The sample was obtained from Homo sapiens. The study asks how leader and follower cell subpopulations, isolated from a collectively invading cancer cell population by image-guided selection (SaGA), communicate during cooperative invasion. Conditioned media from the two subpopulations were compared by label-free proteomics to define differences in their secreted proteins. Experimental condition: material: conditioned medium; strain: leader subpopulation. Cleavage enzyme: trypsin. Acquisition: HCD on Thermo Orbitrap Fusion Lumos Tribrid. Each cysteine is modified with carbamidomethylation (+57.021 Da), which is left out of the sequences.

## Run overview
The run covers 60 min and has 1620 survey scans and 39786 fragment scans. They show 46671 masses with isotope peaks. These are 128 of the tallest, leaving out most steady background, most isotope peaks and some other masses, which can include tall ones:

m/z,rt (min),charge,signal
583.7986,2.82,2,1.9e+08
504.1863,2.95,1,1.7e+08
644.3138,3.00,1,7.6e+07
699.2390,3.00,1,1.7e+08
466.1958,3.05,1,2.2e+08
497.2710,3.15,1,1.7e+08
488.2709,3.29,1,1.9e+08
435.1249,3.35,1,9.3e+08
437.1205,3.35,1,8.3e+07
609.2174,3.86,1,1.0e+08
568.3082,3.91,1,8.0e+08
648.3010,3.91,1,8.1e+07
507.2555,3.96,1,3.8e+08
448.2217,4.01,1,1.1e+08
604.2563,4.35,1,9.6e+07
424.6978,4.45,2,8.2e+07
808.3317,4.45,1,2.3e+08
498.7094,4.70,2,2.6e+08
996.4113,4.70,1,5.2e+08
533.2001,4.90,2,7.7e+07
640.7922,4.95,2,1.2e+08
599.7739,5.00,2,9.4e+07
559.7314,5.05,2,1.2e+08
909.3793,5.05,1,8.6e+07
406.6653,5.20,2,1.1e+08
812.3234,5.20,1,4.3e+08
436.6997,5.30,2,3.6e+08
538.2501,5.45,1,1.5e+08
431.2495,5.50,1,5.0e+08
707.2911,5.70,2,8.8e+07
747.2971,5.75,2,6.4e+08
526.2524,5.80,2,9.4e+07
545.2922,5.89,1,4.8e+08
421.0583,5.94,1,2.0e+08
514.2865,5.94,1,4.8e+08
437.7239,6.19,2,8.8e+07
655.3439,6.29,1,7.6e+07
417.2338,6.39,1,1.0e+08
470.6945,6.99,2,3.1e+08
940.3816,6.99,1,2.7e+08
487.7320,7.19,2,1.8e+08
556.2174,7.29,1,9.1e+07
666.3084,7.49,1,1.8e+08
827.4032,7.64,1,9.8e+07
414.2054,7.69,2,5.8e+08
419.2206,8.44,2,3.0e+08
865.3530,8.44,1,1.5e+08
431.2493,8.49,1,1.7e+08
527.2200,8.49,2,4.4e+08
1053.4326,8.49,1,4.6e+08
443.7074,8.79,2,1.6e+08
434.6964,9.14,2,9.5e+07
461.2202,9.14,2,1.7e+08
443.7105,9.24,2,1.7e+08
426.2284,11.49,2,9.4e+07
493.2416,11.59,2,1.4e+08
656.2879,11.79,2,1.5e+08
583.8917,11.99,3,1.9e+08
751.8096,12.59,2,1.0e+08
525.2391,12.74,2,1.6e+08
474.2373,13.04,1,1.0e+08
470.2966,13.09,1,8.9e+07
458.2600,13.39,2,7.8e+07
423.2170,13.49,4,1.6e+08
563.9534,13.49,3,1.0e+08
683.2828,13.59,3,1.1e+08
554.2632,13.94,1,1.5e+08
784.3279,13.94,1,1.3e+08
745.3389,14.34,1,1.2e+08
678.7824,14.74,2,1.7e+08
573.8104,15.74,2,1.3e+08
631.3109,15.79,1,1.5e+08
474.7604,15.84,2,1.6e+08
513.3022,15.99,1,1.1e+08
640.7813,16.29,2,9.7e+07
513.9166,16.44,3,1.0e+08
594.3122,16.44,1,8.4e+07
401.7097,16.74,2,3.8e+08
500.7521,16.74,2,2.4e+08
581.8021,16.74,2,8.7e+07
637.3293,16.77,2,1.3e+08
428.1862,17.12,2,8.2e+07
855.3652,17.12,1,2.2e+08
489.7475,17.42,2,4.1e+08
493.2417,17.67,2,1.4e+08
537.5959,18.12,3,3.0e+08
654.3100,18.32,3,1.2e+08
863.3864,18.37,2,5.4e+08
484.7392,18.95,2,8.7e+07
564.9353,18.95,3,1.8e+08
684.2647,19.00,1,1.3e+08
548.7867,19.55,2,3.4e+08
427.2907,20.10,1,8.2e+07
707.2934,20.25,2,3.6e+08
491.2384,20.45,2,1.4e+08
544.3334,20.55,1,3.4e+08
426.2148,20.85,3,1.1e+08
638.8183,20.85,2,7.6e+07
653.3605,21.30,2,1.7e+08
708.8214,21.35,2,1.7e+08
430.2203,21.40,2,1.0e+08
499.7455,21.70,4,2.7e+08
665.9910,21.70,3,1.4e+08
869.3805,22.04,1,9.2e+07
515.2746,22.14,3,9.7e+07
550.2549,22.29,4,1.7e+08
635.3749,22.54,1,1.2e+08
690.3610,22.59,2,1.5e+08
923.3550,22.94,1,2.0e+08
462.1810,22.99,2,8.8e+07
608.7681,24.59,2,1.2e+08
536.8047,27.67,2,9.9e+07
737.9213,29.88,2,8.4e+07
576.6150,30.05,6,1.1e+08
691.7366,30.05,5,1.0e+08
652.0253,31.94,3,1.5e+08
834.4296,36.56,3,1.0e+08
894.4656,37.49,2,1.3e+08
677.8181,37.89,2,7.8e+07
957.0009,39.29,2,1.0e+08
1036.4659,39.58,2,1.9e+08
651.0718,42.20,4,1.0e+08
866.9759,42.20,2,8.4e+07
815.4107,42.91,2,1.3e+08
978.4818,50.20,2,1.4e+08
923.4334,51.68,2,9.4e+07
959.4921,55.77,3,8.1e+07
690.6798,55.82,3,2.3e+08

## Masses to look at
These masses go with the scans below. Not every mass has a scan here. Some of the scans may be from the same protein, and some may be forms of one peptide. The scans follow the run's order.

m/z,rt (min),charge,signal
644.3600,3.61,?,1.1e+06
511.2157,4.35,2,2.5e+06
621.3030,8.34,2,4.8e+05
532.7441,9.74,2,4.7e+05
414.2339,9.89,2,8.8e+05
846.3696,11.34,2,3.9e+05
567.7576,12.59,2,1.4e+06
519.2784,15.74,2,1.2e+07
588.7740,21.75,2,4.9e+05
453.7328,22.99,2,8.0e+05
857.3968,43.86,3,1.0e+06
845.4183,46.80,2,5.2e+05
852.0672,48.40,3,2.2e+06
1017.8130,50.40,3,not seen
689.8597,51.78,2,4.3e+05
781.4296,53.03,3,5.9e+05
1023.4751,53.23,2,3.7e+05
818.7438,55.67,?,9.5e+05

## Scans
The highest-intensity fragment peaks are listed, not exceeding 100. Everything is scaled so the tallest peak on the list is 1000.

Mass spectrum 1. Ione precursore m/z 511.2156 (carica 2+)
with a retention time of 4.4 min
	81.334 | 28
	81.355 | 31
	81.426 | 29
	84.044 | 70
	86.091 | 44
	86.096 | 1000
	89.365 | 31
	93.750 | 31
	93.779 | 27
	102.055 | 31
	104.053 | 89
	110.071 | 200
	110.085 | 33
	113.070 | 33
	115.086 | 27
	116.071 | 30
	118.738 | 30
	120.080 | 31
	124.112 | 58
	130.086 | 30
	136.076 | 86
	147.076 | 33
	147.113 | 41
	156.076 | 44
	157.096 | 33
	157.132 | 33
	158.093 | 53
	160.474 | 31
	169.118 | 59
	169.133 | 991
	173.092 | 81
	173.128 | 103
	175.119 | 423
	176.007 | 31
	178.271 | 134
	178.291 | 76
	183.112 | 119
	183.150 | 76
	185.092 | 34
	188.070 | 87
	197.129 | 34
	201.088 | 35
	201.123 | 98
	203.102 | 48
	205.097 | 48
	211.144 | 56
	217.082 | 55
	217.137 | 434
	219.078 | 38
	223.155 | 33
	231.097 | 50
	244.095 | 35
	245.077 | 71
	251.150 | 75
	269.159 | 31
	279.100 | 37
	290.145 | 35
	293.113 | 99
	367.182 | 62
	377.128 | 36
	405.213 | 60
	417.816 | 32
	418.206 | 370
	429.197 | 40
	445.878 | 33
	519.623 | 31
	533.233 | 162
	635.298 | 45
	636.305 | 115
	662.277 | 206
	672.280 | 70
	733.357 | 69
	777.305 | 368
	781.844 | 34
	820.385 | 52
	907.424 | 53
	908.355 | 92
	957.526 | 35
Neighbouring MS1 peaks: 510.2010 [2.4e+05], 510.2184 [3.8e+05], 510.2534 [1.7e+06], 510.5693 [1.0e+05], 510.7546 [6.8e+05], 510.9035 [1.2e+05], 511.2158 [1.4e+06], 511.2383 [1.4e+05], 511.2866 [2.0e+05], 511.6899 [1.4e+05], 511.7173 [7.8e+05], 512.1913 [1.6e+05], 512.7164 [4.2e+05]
Fragment annotation: y1 = 175.12, y2 = 290.15, y3 = 418.21, y4 = 533.23, y5 = 662.28, y6 = 777.31, y7 = 908.36, y1-NH3 = 158.09, a2 = 217.14, internal-DE-CO = 217.08, internal-DQ = 244.10, internal-DE = 245.08, imm. E-H2O = 84.04, imm. L/I = 86.10, imm. E = 102.06, imm. M = 104.05
Proposed peptide: LMDEDQDR (0.99)
From: Semaphorin-3C (SEMA3C, Q99985)

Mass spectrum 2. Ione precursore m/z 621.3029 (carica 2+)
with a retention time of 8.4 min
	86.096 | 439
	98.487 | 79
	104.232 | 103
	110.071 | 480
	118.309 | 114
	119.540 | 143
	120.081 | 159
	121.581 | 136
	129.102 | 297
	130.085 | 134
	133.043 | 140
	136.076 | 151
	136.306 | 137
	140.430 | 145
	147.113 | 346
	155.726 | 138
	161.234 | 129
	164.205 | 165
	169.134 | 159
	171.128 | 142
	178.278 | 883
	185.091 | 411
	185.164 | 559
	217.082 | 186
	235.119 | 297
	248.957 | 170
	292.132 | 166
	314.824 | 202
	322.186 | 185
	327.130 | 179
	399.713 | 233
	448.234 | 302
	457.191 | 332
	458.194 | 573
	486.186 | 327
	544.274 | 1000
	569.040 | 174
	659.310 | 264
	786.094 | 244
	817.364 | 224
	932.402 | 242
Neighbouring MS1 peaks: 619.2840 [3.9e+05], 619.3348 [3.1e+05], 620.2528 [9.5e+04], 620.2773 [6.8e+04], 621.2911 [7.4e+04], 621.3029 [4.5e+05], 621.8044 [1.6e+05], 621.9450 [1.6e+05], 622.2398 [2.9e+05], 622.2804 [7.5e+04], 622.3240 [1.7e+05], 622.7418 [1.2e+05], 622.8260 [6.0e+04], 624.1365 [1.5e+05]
Fragment annotation: y1 = 147.11, y5 = 544.27, y6 = 659.31, y8 = 817.36, y9 = 932.40, y1-H2O = 129.10, y1-NH3 = 130.09, y9-NH3²⁺ = 458.19, a2 = 185.16, internal-DPN = 327.13, internal-PDGTD = 486.19, imm. L/I = 86.10
Proposed peptide: VIPDGTDPNDAK (0.85)
From: Semaphorin-3C (SEMA3C, Q99985)

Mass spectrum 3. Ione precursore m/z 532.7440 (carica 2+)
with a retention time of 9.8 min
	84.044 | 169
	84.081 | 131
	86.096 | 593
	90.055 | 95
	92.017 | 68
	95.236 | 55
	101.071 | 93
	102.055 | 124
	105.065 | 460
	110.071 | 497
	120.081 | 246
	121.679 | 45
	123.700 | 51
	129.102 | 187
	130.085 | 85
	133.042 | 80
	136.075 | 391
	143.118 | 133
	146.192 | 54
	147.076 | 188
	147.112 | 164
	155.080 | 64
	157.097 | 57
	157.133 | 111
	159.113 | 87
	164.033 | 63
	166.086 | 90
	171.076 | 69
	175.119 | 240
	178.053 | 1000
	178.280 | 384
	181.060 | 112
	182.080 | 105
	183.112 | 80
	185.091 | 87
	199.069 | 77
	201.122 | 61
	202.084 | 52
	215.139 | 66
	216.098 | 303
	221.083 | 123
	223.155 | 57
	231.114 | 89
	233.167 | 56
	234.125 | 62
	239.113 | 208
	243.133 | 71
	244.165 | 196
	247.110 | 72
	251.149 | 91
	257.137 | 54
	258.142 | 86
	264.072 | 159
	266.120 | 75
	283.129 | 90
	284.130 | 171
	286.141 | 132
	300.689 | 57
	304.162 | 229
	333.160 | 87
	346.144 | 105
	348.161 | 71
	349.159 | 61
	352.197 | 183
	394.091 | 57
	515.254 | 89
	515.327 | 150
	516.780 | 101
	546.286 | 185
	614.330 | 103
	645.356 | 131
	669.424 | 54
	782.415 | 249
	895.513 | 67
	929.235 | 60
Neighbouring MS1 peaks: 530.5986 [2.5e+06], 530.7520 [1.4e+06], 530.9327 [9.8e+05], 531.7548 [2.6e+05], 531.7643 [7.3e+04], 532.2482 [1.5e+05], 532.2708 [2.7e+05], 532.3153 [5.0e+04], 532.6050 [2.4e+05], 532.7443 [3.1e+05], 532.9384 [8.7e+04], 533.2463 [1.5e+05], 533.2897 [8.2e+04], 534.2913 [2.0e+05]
Fragment annotation: y1 = 90.06, y2 = 147.08, b2 = 239.11, b3 = 352.20, b4 = 515.25, b5 = 614.33, y3-H2O = 216.10, imm. L/I = 86.10, imm. H = 110.07, imm. C(cam) = 133.04, imm. Y = 136.08
Proposed peptide: THLYVCGSGA (0.75)
From: Semaphorin-3C (SEMA3C, Q99985), if the peptide is right

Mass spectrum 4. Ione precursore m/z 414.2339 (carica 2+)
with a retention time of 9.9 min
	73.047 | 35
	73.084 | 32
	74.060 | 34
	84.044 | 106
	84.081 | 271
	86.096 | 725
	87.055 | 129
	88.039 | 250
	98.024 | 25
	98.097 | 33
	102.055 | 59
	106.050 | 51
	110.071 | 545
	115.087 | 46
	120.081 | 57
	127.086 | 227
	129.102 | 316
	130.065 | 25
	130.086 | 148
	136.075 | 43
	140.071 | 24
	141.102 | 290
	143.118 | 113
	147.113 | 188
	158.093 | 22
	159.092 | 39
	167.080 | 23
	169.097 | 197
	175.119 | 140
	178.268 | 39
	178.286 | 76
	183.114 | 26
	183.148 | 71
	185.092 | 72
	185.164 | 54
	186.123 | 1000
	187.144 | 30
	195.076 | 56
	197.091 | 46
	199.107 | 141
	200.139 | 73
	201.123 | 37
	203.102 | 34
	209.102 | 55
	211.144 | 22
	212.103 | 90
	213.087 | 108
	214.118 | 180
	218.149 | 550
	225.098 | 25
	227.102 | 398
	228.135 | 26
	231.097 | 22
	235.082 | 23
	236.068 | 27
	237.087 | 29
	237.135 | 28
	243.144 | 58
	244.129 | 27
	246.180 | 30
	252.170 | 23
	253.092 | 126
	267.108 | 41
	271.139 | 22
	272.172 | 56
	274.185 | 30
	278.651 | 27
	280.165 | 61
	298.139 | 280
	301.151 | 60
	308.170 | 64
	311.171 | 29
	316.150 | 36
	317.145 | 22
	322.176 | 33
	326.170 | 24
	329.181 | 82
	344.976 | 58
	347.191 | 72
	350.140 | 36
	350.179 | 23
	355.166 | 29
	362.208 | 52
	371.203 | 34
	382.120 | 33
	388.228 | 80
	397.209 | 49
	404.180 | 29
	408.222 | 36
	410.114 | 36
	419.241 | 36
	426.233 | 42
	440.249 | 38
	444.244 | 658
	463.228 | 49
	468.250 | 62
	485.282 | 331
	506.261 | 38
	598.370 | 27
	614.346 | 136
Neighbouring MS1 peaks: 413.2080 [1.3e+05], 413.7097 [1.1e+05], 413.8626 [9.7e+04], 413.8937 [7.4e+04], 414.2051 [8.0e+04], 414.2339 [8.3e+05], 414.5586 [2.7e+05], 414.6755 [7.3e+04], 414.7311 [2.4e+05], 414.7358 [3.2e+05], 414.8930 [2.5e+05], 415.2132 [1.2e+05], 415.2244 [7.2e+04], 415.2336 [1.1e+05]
Fragment annotation: y1 = 147.11, y2 = 218.15, y3 = 347.19, y4 = 444.24, y6 = 614.35, b2 = 214.12, b3 = 271.14, y1-H2O = 129.10, y1-NH3 = 130.09, y2-H2O = 200.14, y2-NH3 = 201.12, y3-H2O = 329.18, y4-H2O = 426.23, b2-NH3 = 197.09, a1 = 87.06, a2 = 186.12, a3 = 243.14, internal-PEA = 298.14, internal-GLPE = 397.21, imm. E-H2O = 84.04, imm. K-NH3 = 84.08, imm. L/I = 86.10, imm. E = 102.06
Proposed peptide: NVGLPEAK (0.99)
From: Integrin alpha-2 (ITGA2, P17301)

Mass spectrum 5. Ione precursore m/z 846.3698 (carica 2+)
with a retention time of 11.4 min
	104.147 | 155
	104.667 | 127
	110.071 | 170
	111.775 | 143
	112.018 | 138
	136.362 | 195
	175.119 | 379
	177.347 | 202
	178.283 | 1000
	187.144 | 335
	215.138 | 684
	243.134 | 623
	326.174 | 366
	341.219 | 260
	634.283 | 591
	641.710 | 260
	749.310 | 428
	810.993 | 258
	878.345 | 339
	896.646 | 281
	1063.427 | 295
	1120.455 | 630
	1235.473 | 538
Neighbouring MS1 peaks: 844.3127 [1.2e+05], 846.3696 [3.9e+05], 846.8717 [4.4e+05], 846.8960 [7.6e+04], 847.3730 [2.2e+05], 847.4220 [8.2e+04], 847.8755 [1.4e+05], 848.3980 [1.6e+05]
Fragment annotation: y1 = 175.12, y6 = 634.28, y7 = 749.31, y8 = 878.35, y10 = 1063.43, y11 = 1120.46, y12 = 1235.47, b2 = 243.13, b3-H2O = 326.17, a2 = 215.14
Proposed peptide: LETLDGGQEDGSEADR (0.99)
From: Transient receptor potential cation channel subfamily V member 2 (TRPV2, Q9Y5S1)

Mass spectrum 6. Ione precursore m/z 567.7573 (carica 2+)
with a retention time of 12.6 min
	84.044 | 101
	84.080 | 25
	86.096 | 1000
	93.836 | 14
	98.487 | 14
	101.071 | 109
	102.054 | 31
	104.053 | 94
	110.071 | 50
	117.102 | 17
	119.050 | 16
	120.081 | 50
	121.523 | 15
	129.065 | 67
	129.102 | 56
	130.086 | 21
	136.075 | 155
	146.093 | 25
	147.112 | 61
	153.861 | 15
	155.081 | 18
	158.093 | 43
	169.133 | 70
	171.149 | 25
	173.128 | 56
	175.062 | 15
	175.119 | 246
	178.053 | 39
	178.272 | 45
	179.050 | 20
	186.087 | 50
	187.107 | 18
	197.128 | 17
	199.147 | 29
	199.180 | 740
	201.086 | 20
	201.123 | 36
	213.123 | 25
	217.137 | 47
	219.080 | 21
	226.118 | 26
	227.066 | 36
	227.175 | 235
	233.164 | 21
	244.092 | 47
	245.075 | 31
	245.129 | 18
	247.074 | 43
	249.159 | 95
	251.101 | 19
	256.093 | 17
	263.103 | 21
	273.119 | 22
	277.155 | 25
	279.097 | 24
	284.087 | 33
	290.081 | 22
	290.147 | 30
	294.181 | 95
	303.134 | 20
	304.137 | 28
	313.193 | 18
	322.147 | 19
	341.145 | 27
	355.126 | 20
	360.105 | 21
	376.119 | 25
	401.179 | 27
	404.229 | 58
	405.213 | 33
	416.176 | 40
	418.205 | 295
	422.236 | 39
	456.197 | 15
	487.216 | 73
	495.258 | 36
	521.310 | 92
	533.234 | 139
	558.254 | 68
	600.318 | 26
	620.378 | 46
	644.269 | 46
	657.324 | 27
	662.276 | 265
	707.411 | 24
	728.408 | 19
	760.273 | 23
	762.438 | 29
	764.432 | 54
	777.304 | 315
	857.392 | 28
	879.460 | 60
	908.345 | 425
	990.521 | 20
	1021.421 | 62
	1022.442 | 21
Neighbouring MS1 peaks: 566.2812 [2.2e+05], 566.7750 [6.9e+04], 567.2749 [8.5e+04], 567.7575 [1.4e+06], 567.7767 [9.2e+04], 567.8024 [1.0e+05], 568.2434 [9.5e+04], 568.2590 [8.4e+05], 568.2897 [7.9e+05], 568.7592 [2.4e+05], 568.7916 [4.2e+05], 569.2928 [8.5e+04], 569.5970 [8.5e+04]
Relative to scan 1, this peptide measures about 113.08 Da heavier. The peaks in common include that scan's y1, y2, y3, y4, y5, y6 and y7.
Fragment annotation: y1 = 175.12, y2 = 290.15, y3 = 418.21, y4 = 533.23, y5 = 662.28, y6 = 777.30, y7 = 908.35, y8 = 1021.42, b2 = 227.18, y1-NH3 = 158.09, y2-NH3 = 273.12, y3-NH3 = 401.18, y5-H2O = 644.27, y6-NH3 = 760.27, a2 = 199.18, internal-MD-CO = 219.08, internal-DE-H2O = 227.07, internal-DQ = 244.09, internal-DE = 245.08, internal-MD = 247.07, internal-DED = 360.11, internal-MDE = 376.12, imm. E-H2O = 84.04, imm. L/I = 86.10, imm. Q = 101.07, imm. E = 102.05, imm. M = 104.05
Proposed peptide: LLMDEDQDR (0.99)
From: Semaphorin-3C (SEMA3C, Q99985)

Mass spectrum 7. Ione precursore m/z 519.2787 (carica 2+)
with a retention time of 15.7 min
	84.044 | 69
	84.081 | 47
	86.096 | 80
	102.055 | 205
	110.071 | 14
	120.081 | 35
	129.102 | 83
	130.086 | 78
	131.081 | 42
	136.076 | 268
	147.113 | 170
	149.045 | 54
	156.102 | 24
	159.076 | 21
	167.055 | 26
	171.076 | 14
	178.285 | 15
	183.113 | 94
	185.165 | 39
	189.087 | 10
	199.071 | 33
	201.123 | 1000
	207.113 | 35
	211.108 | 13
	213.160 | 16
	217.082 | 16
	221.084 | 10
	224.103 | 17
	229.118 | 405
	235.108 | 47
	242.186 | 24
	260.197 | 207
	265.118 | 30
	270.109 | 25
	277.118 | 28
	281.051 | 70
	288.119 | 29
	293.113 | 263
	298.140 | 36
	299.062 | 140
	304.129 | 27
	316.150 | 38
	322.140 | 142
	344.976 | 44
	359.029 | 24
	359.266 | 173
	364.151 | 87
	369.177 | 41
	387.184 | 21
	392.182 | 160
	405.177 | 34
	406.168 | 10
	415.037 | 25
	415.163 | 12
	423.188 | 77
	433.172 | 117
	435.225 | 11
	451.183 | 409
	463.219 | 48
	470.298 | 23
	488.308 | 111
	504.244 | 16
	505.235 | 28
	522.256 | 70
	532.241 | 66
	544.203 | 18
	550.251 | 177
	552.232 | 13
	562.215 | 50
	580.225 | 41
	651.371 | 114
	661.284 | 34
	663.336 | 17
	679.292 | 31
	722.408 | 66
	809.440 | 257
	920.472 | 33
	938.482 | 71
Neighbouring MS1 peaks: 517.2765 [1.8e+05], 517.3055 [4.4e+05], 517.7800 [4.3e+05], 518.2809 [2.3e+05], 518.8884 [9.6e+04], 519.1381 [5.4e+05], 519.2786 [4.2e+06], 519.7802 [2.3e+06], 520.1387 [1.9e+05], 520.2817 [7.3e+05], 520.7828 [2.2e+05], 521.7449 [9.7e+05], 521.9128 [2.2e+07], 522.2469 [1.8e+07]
Fragment annotation: y1 = 147.11, y2 = 260.20, y3 = 359.27, y4 = 488.31, y5 = 651.37, y6 = 722.41, y7 = 809.44, y8 = 938.48, b2 = 229.12, b3 = 316.15, b4 = 387.18, b5 = 550.25, b6 = 679.29, y1-H2O = 129.10, y1-NH3 = 130.09, y2-H2O = 242.19, y4-H2O = 470.30, y8-H2O = 920.47, b2-H2O = 211.11, b3-H2O = 298.14, b4-H2O = 369.18, b5-H2O = 532.24, b6-H2O = 661.28, a2 = 201.12, a5 = 522.26, internal-SA-CO = 131.08, internal-SA = 159.08, internal-VI-CO = 185.17, internal-ES-CO = 189.09, internal-ES-H2O = 199.07, internal-AY-CO = 207.11, internal-VI = 213.16, internal-ES = 217.08, internal-AY = 235.11, internal-YE-CO = 265.12, internal-ESA-H2O = 270.11, internal-ESA = 288.12, internal-YE = 293.11, internal-SAY-H2O = 304.13, internal-SAY = 322.14, internal-AYE = 364.15, internal-YEV = 392.18, internal-ESAY = 451.18, internal-AYEV = 463.22, imm. E-H2O = 84.04, imm. K-NH3 = 84.08, imm. L/I = 86.10, imm. E = 102.06, imm. Y = 136.08
Proposed peptide: VESAYEVIK (0.99)
From: L-lactate dehydrogenase A chain (LDHA, P00338) (or a close relative)

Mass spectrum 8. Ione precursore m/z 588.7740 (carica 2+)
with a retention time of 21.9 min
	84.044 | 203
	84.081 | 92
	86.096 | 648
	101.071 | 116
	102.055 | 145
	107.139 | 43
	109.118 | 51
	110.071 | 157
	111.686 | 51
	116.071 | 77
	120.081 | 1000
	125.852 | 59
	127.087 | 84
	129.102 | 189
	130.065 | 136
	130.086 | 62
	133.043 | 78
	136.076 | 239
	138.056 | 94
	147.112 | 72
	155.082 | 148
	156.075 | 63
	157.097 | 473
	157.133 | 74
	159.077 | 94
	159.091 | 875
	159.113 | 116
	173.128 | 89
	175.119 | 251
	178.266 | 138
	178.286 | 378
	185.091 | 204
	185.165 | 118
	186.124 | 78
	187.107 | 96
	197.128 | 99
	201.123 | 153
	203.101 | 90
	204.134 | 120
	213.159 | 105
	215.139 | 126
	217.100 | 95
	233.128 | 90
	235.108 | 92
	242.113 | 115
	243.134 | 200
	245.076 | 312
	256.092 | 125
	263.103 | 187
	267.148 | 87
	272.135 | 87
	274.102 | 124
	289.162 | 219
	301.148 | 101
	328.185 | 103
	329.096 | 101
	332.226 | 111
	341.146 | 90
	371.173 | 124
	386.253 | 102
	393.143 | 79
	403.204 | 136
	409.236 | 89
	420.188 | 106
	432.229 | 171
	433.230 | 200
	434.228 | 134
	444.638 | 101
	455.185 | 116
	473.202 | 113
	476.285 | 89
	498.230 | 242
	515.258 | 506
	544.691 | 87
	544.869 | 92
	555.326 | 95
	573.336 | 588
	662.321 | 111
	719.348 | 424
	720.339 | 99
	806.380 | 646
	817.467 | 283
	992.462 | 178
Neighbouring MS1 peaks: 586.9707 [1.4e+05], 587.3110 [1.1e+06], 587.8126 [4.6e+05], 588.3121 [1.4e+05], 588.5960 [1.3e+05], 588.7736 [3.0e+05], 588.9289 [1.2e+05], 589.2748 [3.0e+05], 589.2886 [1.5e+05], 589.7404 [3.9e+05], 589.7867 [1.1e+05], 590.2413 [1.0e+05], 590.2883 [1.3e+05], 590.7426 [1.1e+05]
Fragment annotation: y1 = 175.12, y2 = 289.16, y4 = 515.26, y5 = 662.32, y6 = 719.35, y7 = 806.38, y8 = 992.46, b2 = 185.09, b3 = 371.17, y2-NH3 = 272.14, y4-NH3 = 498.23, a2 = 157.10, internal-PEN = 341.15, imm. E-H2O = 84.04, imm. E = 102.06, imm. F = 120.08, imm. W = 159.09
Proposed peptide: SPWSGFPENR (0.99)
From: Integrin alpha-2 (ITGA2, P17301)

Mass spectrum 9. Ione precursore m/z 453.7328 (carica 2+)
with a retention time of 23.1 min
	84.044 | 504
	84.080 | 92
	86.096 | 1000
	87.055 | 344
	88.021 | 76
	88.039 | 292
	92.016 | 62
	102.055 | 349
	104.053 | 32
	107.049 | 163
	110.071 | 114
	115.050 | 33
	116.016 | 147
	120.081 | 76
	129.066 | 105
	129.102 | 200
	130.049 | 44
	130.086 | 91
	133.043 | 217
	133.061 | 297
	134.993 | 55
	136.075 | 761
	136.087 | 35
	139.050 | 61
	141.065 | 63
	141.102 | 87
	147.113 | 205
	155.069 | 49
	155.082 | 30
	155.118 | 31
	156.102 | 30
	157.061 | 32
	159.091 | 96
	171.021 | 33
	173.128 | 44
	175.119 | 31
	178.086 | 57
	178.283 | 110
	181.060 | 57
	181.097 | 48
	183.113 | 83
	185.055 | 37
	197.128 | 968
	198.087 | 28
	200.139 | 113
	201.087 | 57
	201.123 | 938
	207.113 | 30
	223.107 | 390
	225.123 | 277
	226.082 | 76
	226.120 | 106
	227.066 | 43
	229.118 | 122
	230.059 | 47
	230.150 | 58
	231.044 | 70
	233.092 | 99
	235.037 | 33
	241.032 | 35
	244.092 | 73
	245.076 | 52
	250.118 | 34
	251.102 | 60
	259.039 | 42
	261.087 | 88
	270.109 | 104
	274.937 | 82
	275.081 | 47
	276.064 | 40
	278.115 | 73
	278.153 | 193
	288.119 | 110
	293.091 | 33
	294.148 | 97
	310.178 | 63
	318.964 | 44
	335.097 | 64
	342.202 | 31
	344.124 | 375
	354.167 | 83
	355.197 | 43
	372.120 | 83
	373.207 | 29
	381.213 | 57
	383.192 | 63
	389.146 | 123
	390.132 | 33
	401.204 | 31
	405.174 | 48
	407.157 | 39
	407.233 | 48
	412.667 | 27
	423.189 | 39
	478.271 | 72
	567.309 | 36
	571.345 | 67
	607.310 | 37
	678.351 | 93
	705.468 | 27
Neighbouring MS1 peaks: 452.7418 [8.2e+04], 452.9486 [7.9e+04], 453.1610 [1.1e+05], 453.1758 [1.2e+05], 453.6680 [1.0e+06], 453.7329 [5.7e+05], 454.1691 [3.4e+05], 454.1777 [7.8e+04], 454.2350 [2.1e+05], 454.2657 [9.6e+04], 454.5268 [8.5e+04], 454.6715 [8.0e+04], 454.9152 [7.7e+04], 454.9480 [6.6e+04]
Fragment annotation: y1 = 147.11, y2 = 278.15, y4 = 478.27, y5 = 607.31, y6 = 678.35, b2 = 229.12, y1-H2O = 129.10, y1-NH3 = 130.09, a1 = 88.04, a2 = 201.12, internal-AES-H2O = 270.11, internal-AES = 288.12, internal-LAES = 401.20, imm. E-H2O = 84.04, imm. K-NH3 = 84.08, imm. L/I = 86.10, imm. E = 102.06, imm. M = 104.05
Proposed peptide: DLAESIMK (0.65)
From: L-lactate dehydrogenase A chain (LDHA, P00338), if the peptide is right

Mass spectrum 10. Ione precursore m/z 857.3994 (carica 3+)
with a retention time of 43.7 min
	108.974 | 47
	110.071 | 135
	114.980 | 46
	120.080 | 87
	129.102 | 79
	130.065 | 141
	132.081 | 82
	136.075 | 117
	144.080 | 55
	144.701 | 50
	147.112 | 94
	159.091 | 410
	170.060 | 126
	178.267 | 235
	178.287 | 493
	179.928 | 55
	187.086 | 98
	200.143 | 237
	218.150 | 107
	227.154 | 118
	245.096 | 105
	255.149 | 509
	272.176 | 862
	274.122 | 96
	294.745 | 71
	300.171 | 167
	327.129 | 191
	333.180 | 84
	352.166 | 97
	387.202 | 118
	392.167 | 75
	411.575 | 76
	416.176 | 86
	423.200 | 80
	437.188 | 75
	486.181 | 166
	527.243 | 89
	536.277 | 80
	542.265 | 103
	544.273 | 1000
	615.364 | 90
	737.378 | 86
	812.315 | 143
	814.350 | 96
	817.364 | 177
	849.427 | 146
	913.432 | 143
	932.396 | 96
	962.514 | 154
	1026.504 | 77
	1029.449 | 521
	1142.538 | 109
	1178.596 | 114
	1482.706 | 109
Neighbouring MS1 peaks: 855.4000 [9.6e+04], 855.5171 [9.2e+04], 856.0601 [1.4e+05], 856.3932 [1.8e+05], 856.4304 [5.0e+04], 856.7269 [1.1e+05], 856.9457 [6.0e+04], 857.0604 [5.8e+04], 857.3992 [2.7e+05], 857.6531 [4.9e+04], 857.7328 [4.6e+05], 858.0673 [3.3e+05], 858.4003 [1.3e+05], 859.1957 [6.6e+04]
Compared with scan 2, this peptide measures about 1328.59 Da heavier. Shared peaks include that scan's y1, y5, y8 and y9.
Fragment annotation: y1 = 147.11, y2 = 218.15, y3 = 333.18, y5 = 544.27, y8 = 817.36, y9 = 932.40, y10 = 1029.45, y11 = 1142.54, b2 = 300.17, b3 = 387.20, y1-H2O = 129.10, y5-NH3 = 527.24, a2 = 272.18, internal-PM[+15.9949] = 245.10, internal-DPN = 327.13, internal-VDAH = 423.20, internal-PDGTD = 486.18, imm. H = 110.07, imm. F = 120.08, imm. W = 159.09
Proposed peptide: WLSEPM[+15.9949]FVDAHVIPDGTDPNDAK (0.90)
From: Semaphorin-3C (SEMA3C, Q99985)

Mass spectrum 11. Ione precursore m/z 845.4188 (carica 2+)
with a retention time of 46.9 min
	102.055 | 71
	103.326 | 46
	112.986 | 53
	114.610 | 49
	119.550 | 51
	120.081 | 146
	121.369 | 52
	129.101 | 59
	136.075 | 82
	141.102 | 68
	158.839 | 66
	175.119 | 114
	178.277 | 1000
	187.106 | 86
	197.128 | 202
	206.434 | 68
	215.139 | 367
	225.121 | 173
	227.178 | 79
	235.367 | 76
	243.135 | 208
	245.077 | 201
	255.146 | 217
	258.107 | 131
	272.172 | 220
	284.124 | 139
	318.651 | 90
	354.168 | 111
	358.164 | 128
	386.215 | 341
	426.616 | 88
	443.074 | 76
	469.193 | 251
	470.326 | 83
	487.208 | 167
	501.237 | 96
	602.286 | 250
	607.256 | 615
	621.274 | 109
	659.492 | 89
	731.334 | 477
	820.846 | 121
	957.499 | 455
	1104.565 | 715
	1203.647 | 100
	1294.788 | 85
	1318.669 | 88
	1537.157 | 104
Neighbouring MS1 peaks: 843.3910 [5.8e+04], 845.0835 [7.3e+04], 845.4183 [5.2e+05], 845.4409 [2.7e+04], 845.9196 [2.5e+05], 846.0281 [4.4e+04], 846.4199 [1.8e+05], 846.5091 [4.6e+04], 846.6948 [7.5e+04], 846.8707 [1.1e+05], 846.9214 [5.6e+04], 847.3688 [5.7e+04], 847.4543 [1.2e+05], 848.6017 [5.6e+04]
Fragment annotation: y1 = 175.12, y2 = 272.17, y3 = 386.22, y4 = 501.24, y5 = 602.29, y6 = 731.33, y8 = 957.50, y9 = 1104.57, y10 = 1203.65, y11 = 1318.67, b2 = 243.14, b4 = 487.21, y2-NH3 = 255.15, b2-H2O = 225.12, b3-H2O = 354.17, b4-H2O = 469.19, a1 = 102.06, a2 = 215.14, internal-LL = 227.18, internal-ED = 245.08, internal-LED = 358.16, imm. F = 120.08
Proposed peptide: ELEDVFLLETDNPR (0.99)
From: Semaphorin-3C (SEMA3C, Q99985)

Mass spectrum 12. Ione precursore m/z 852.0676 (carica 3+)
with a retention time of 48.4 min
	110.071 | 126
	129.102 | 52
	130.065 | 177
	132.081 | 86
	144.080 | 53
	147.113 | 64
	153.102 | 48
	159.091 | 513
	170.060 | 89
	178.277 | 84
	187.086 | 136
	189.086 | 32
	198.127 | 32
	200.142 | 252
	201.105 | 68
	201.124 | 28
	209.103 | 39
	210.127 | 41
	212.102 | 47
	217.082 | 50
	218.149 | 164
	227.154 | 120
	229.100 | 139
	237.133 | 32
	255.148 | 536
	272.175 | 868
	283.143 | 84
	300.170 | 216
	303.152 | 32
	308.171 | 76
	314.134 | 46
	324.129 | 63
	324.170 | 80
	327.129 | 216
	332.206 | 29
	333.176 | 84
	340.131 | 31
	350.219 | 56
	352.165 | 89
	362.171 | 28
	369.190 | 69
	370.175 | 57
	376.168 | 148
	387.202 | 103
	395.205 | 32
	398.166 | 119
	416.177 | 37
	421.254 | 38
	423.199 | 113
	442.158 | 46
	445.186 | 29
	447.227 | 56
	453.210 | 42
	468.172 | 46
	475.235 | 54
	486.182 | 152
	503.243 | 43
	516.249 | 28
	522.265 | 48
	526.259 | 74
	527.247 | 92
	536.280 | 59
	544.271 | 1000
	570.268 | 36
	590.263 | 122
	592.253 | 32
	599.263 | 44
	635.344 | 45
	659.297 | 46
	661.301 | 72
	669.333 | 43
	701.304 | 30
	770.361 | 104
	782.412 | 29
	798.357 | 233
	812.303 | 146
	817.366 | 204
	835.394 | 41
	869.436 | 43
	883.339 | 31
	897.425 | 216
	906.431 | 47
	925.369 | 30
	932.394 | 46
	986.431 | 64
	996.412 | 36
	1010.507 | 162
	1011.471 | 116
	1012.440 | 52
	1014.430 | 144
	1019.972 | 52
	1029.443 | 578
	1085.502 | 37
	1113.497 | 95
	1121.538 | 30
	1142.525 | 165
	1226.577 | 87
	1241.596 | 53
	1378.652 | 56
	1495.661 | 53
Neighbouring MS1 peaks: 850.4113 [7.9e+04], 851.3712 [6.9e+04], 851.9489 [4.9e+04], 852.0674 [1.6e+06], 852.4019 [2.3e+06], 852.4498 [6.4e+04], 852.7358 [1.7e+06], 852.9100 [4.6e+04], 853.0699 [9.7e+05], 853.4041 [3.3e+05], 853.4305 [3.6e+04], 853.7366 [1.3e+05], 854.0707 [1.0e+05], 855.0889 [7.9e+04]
Relative to scan 10, the neutral mass is about 16.00 Da lighter. The peaks in common include that scan's y1, y2, y3, y5, y8, y9, y10 and y11.
Fragment annotation: y1 = 147.11, y2 = 218.15, y3 = 333.18, y5 = 544.27, y6 = 659.30, y8 = 817.37, y9 = 932.39, y10 = 1029.44, y11 = 1142.53, y12 = 1241.60, y13 = 1378.65, y19²⁺ = 1019.97, b2 = 300.17, b3 = 387.20, b4 = 516.25, y1-H2O = 129.10, y2-NH3 = 201.12, y5-H2O = 526.26, y5-NH3 = 527.25, y17-NH3²⁺ = 897.43, y19-NH3²⁺ = 1011.47, b3-H2O = 369.19, a2 = 272.18, internal-SE-CO = 189.09, internal-PM-CO = 201.11, internal-AH = 209.10, internal-PN = 212.10, internal-SE = 217.08, internal-PM = 229.10, internal-HV = 237.13, internal-AHV = 308.17, internal-SEP = 314.13, internal-DAH = 324.13, internal-DPN = 327.13, internal-HVI = 350.22, internal-FVD = 362.17, internal-PMF = 376.17, internal-PNDA = 398.17, internal-AHVI = 421.25, internal-VDAH = 423.20, internal-DPND = 442.16, internal-PMFV = 475.24, internal-PDGTD = 486.18, internal-PMFVD = 590.26, internal-PMFVDA = 661.30, imm. H = 110.07, imm. W = 159.09
Proposed peptide: WLSEPMFVDAHVIPDGTDPNDAK (0.99)
From: Semaphorin-3C (SEMA3C, Q99985)

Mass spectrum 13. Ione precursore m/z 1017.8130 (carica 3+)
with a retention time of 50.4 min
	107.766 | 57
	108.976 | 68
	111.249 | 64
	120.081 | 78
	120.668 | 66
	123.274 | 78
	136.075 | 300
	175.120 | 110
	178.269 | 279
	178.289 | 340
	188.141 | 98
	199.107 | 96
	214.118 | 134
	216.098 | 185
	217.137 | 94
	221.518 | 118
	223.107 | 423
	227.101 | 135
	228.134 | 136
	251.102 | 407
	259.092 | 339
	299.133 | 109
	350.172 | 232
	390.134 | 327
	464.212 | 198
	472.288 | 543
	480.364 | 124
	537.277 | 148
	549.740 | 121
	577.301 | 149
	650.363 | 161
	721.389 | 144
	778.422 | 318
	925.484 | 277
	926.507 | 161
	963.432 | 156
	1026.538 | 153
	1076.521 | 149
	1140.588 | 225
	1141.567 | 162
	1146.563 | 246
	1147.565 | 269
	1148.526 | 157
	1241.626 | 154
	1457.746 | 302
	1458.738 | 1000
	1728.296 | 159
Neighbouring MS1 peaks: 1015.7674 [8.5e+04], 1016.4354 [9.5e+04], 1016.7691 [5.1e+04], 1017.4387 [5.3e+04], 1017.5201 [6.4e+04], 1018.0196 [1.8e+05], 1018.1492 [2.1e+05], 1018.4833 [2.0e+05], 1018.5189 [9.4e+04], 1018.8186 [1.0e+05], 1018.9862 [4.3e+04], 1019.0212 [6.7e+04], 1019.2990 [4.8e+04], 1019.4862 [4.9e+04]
Fragment annotation: y1 = 175.12, y4 = 537.28, y5 = 650.36, y6 = 721.39, y7 = 778.42, y8 = 925.48, y9 = 1026.54, y10 = 1140.59, y11 = 1241.63, b2 = 259.09, b3 = 390.13, internal-TNTF = 464.21, imm. F = 120.08, imm. Y = 136.08
Proposed peptide: EEMIVATSQTSQYGGDLTNTFGAIQYAR (0.90)
From: Integrin alpha-2 (ITGA2, P17301)

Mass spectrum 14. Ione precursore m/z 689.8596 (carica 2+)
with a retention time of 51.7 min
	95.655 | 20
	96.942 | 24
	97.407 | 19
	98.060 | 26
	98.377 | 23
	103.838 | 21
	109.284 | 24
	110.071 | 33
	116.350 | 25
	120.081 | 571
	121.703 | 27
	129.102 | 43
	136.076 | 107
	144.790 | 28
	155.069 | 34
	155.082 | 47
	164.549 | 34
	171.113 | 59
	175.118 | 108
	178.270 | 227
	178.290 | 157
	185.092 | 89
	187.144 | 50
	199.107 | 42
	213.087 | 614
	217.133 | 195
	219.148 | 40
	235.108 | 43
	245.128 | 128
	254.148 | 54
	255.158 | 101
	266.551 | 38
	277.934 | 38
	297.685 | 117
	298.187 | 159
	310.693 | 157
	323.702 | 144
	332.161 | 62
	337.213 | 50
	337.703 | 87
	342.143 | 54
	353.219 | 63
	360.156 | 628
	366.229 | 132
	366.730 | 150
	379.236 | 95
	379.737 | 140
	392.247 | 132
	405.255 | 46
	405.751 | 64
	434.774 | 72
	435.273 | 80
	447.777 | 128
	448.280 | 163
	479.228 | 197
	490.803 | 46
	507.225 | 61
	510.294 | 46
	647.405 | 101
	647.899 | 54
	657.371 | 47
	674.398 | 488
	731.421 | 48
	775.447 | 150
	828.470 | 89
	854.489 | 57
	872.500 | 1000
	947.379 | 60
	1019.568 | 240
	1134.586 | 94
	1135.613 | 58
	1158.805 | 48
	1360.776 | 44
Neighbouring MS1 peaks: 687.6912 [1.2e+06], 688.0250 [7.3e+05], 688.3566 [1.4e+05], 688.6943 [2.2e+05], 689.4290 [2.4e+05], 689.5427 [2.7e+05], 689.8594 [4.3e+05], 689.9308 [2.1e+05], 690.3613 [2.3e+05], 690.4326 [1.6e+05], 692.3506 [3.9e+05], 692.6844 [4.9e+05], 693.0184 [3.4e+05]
Fragment annotation: y1 = 175.12, y6 = 674.40, y6²⁺ = 337.70, y7 = 775.45, y8 = 872.50, y9 = 1019.57, y10 = 1134.59, b2 = 245.13, b3 = 360.16, b4 = 507.23, y6-NH3 = 657.37, y8-H2O = 854.49, b3-H2O = 342.14, a2 = 217.13, a3 = 332.16, a4 = 479.23, internal-PG = 155.08, internal-PT-CO = 171.11, internal-PD-CO = 185.09, internal-PT = 199.11, internal-PD = 213.09, internal-PGV = 254.15, internal-PGVV = 353.22, imm. F = 120.08
Proposed peptide: FPDFPTPGVVFR (0.99)
From: Adenine phosphoribosyltransferase (APRT, P07741)

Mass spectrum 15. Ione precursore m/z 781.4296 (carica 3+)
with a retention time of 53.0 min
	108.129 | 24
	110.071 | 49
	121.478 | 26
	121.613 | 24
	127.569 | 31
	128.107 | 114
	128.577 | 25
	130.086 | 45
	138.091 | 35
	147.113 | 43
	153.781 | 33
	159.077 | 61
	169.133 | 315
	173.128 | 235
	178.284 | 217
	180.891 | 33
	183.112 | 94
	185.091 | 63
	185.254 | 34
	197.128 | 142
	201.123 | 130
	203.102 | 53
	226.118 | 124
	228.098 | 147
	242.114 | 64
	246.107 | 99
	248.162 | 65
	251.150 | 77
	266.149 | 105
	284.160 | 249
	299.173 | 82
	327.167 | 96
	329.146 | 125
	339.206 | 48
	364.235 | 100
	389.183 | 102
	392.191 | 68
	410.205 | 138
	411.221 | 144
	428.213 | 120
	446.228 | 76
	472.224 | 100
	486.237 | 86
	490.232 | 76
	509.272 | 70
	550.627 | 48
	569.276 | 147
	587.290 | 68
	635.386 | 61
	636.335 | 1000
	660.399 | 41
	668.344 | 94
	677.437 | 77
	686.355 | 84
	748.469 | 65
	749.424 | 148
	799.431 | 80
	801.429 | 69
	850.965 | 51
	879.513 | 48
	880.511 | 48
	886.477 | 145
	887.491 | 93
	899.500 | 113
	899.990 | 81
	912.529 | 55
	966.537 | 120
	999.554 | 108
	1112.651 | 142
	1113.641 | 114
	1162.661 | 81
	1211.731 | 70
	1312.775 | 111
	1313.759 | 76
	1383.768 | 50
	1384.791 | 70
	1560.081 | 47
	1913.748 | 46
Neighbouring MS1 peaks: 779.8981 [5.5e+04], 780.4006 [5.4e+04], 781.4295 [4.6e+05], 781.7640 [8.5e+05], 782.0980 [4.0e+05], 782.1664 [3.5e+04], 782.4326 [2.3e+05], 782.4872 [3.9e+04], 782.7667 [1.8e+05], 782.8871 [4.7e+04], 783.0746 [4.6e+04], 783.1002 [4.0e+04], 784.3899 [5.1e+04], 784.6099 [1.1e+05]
Fragment annotation: y1 = 147.11, y2 = 248.16, y3 = 411.22, y5 = 636.34, y6 = 749.42, y7 = 886.48, y8 = 999.55, y9 = 1112.65, y10 = 1211.73, y11 = 1312.78, y14²⁺ = 801.43, y15²⁺ = 850.97, y16²⁺ = 899.50, b2 = 201.12, b5 = 446.23, b19²⁺ = 966.54, y1-NH3 = 130.09, b2-H2O = 183.11, b3-H2O = 284.16, b5-H2O = 428.21, a2 = 173.13, internal-TG = 159.08, internal-VP-CO = 169.13, internal-TT-H2O = 185.09, internal-VP = 197.13, internal-TT = 203.10, internal-PQ = 226.12, internal-TGS-H2O = 228.10, internal-TGS = 246.11, internal-IH = 251.15, internal-IPQ = 339.21, internal-IIH = 364.24, internal-PQY = 389.18, internal-PVSMA = 486.24, internal-PQYT = 490.23, internal-PVSMAT = 587.29, imm. H = 110.07
Proposed peptide: VTTGSVPVSMATVIIHIPQYTK (0.99)
From: Integrin alpha-2 (ITGA2, P17301)

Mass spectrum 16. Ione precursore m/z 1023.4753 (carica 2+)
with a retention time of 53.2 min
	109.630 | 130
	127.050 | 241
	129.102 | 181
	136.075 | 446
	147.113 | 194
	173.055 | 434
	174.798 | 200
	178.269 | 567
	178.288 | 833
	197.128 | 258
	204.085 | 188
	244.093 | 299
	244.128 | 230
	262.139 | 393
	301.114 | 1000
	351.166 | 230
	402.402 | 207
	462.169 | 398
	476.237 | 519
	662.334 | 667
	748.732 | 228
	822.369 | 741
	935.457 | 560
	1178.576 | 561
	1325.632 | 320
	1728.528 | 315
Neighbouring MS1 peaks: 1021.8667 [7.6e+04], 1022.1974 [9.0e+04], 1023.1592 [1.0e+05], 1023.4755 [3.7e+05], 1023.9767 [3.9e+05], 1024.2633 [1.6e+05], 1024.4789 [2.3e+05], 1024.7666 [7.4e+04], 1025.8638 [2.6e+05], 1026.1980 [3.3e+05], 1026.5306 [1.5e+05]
Fragment annotation: y1 = 147.11, y2 = 262.14, y4 = 476.24, y6 = 662.33, y7 = 822.37, y8 = 935.46, y11 = 1178.58, y12 = 1325.63, b2 = 173.06, b3 = 301.11, y1-H2O = 129.10, y2-H2O = 244.13, internal-DQ = 244.09, internal-CSVD = 462.17, imm. Y = 136.08
Proposed peptide: GDQIGSYFGSVLCSVDVDK (0.99)
From: Integrin alpha-2 (ITGA2, P17301)

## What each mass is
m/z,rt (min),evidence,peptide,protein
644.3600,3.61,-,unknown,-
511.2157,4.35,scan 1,LMDEDQDR,SEMA3C
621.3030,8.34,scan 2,VIPDGTDPNDAK,SEMA3C
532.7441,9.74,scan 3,THLYVCGSGA (uncertain),"SEMA3C, if the peptide is right"
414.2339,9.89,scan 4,NVGLPEAK,ITGA2
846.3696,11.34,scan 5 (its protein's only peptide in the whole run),LETLDGGQEDGSEADR,TRPV2 (rests on one peptide)
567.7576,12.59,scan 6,LLMDEDQDR,SEMA3C
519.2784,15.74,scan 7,VESAYEVIK,LDHA (or a close relative)
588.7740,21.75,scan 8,SPWSGFPENR,ITGA2
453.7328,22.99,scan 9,DLAESIMK (uncertain),"LDHA, if the peptide is right"
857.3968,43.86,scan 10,WLSEPM[+15.9949]FVDAHVIPDGTDPNDAK,SEMA3C
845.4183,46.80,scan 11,ELEDVFLLETDNPR,SEMA3C
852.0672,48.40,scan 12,WLSEPMFVDAHVIPDGTDPNDAK,SEMA3C
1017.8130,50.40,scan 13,EEMIVATSQTSQYGGDLTNTFGAIQYAR,ITGA2
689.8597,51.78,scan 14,FPDFPTPGVVFR,APRT
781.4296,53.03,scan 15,VTTGSVPVSMATVIIHIPQYTK,ITGA2
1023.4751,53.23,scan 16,GDQIGSYFGSVLCSVDVDK,ITGA2
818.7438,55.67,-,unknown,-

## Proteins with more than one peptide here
- Scans 1, 2, 6, 10, 11 and 12: 5 peptides of Semaphorin-3C (SEMA3C, Q99985). These scans cover residues 57-65, 217-239 and 304-317 of its 751 residues. Scan 3 may belong here too.
- Scans 4, 8, 13, 15 and 16: 5 peptides of Integrin alpha-2 (ITGA2, P17301). These scans cover residues 31-38, 67-76, 233-260, 484-502 and 977-998 of its 1181 residues.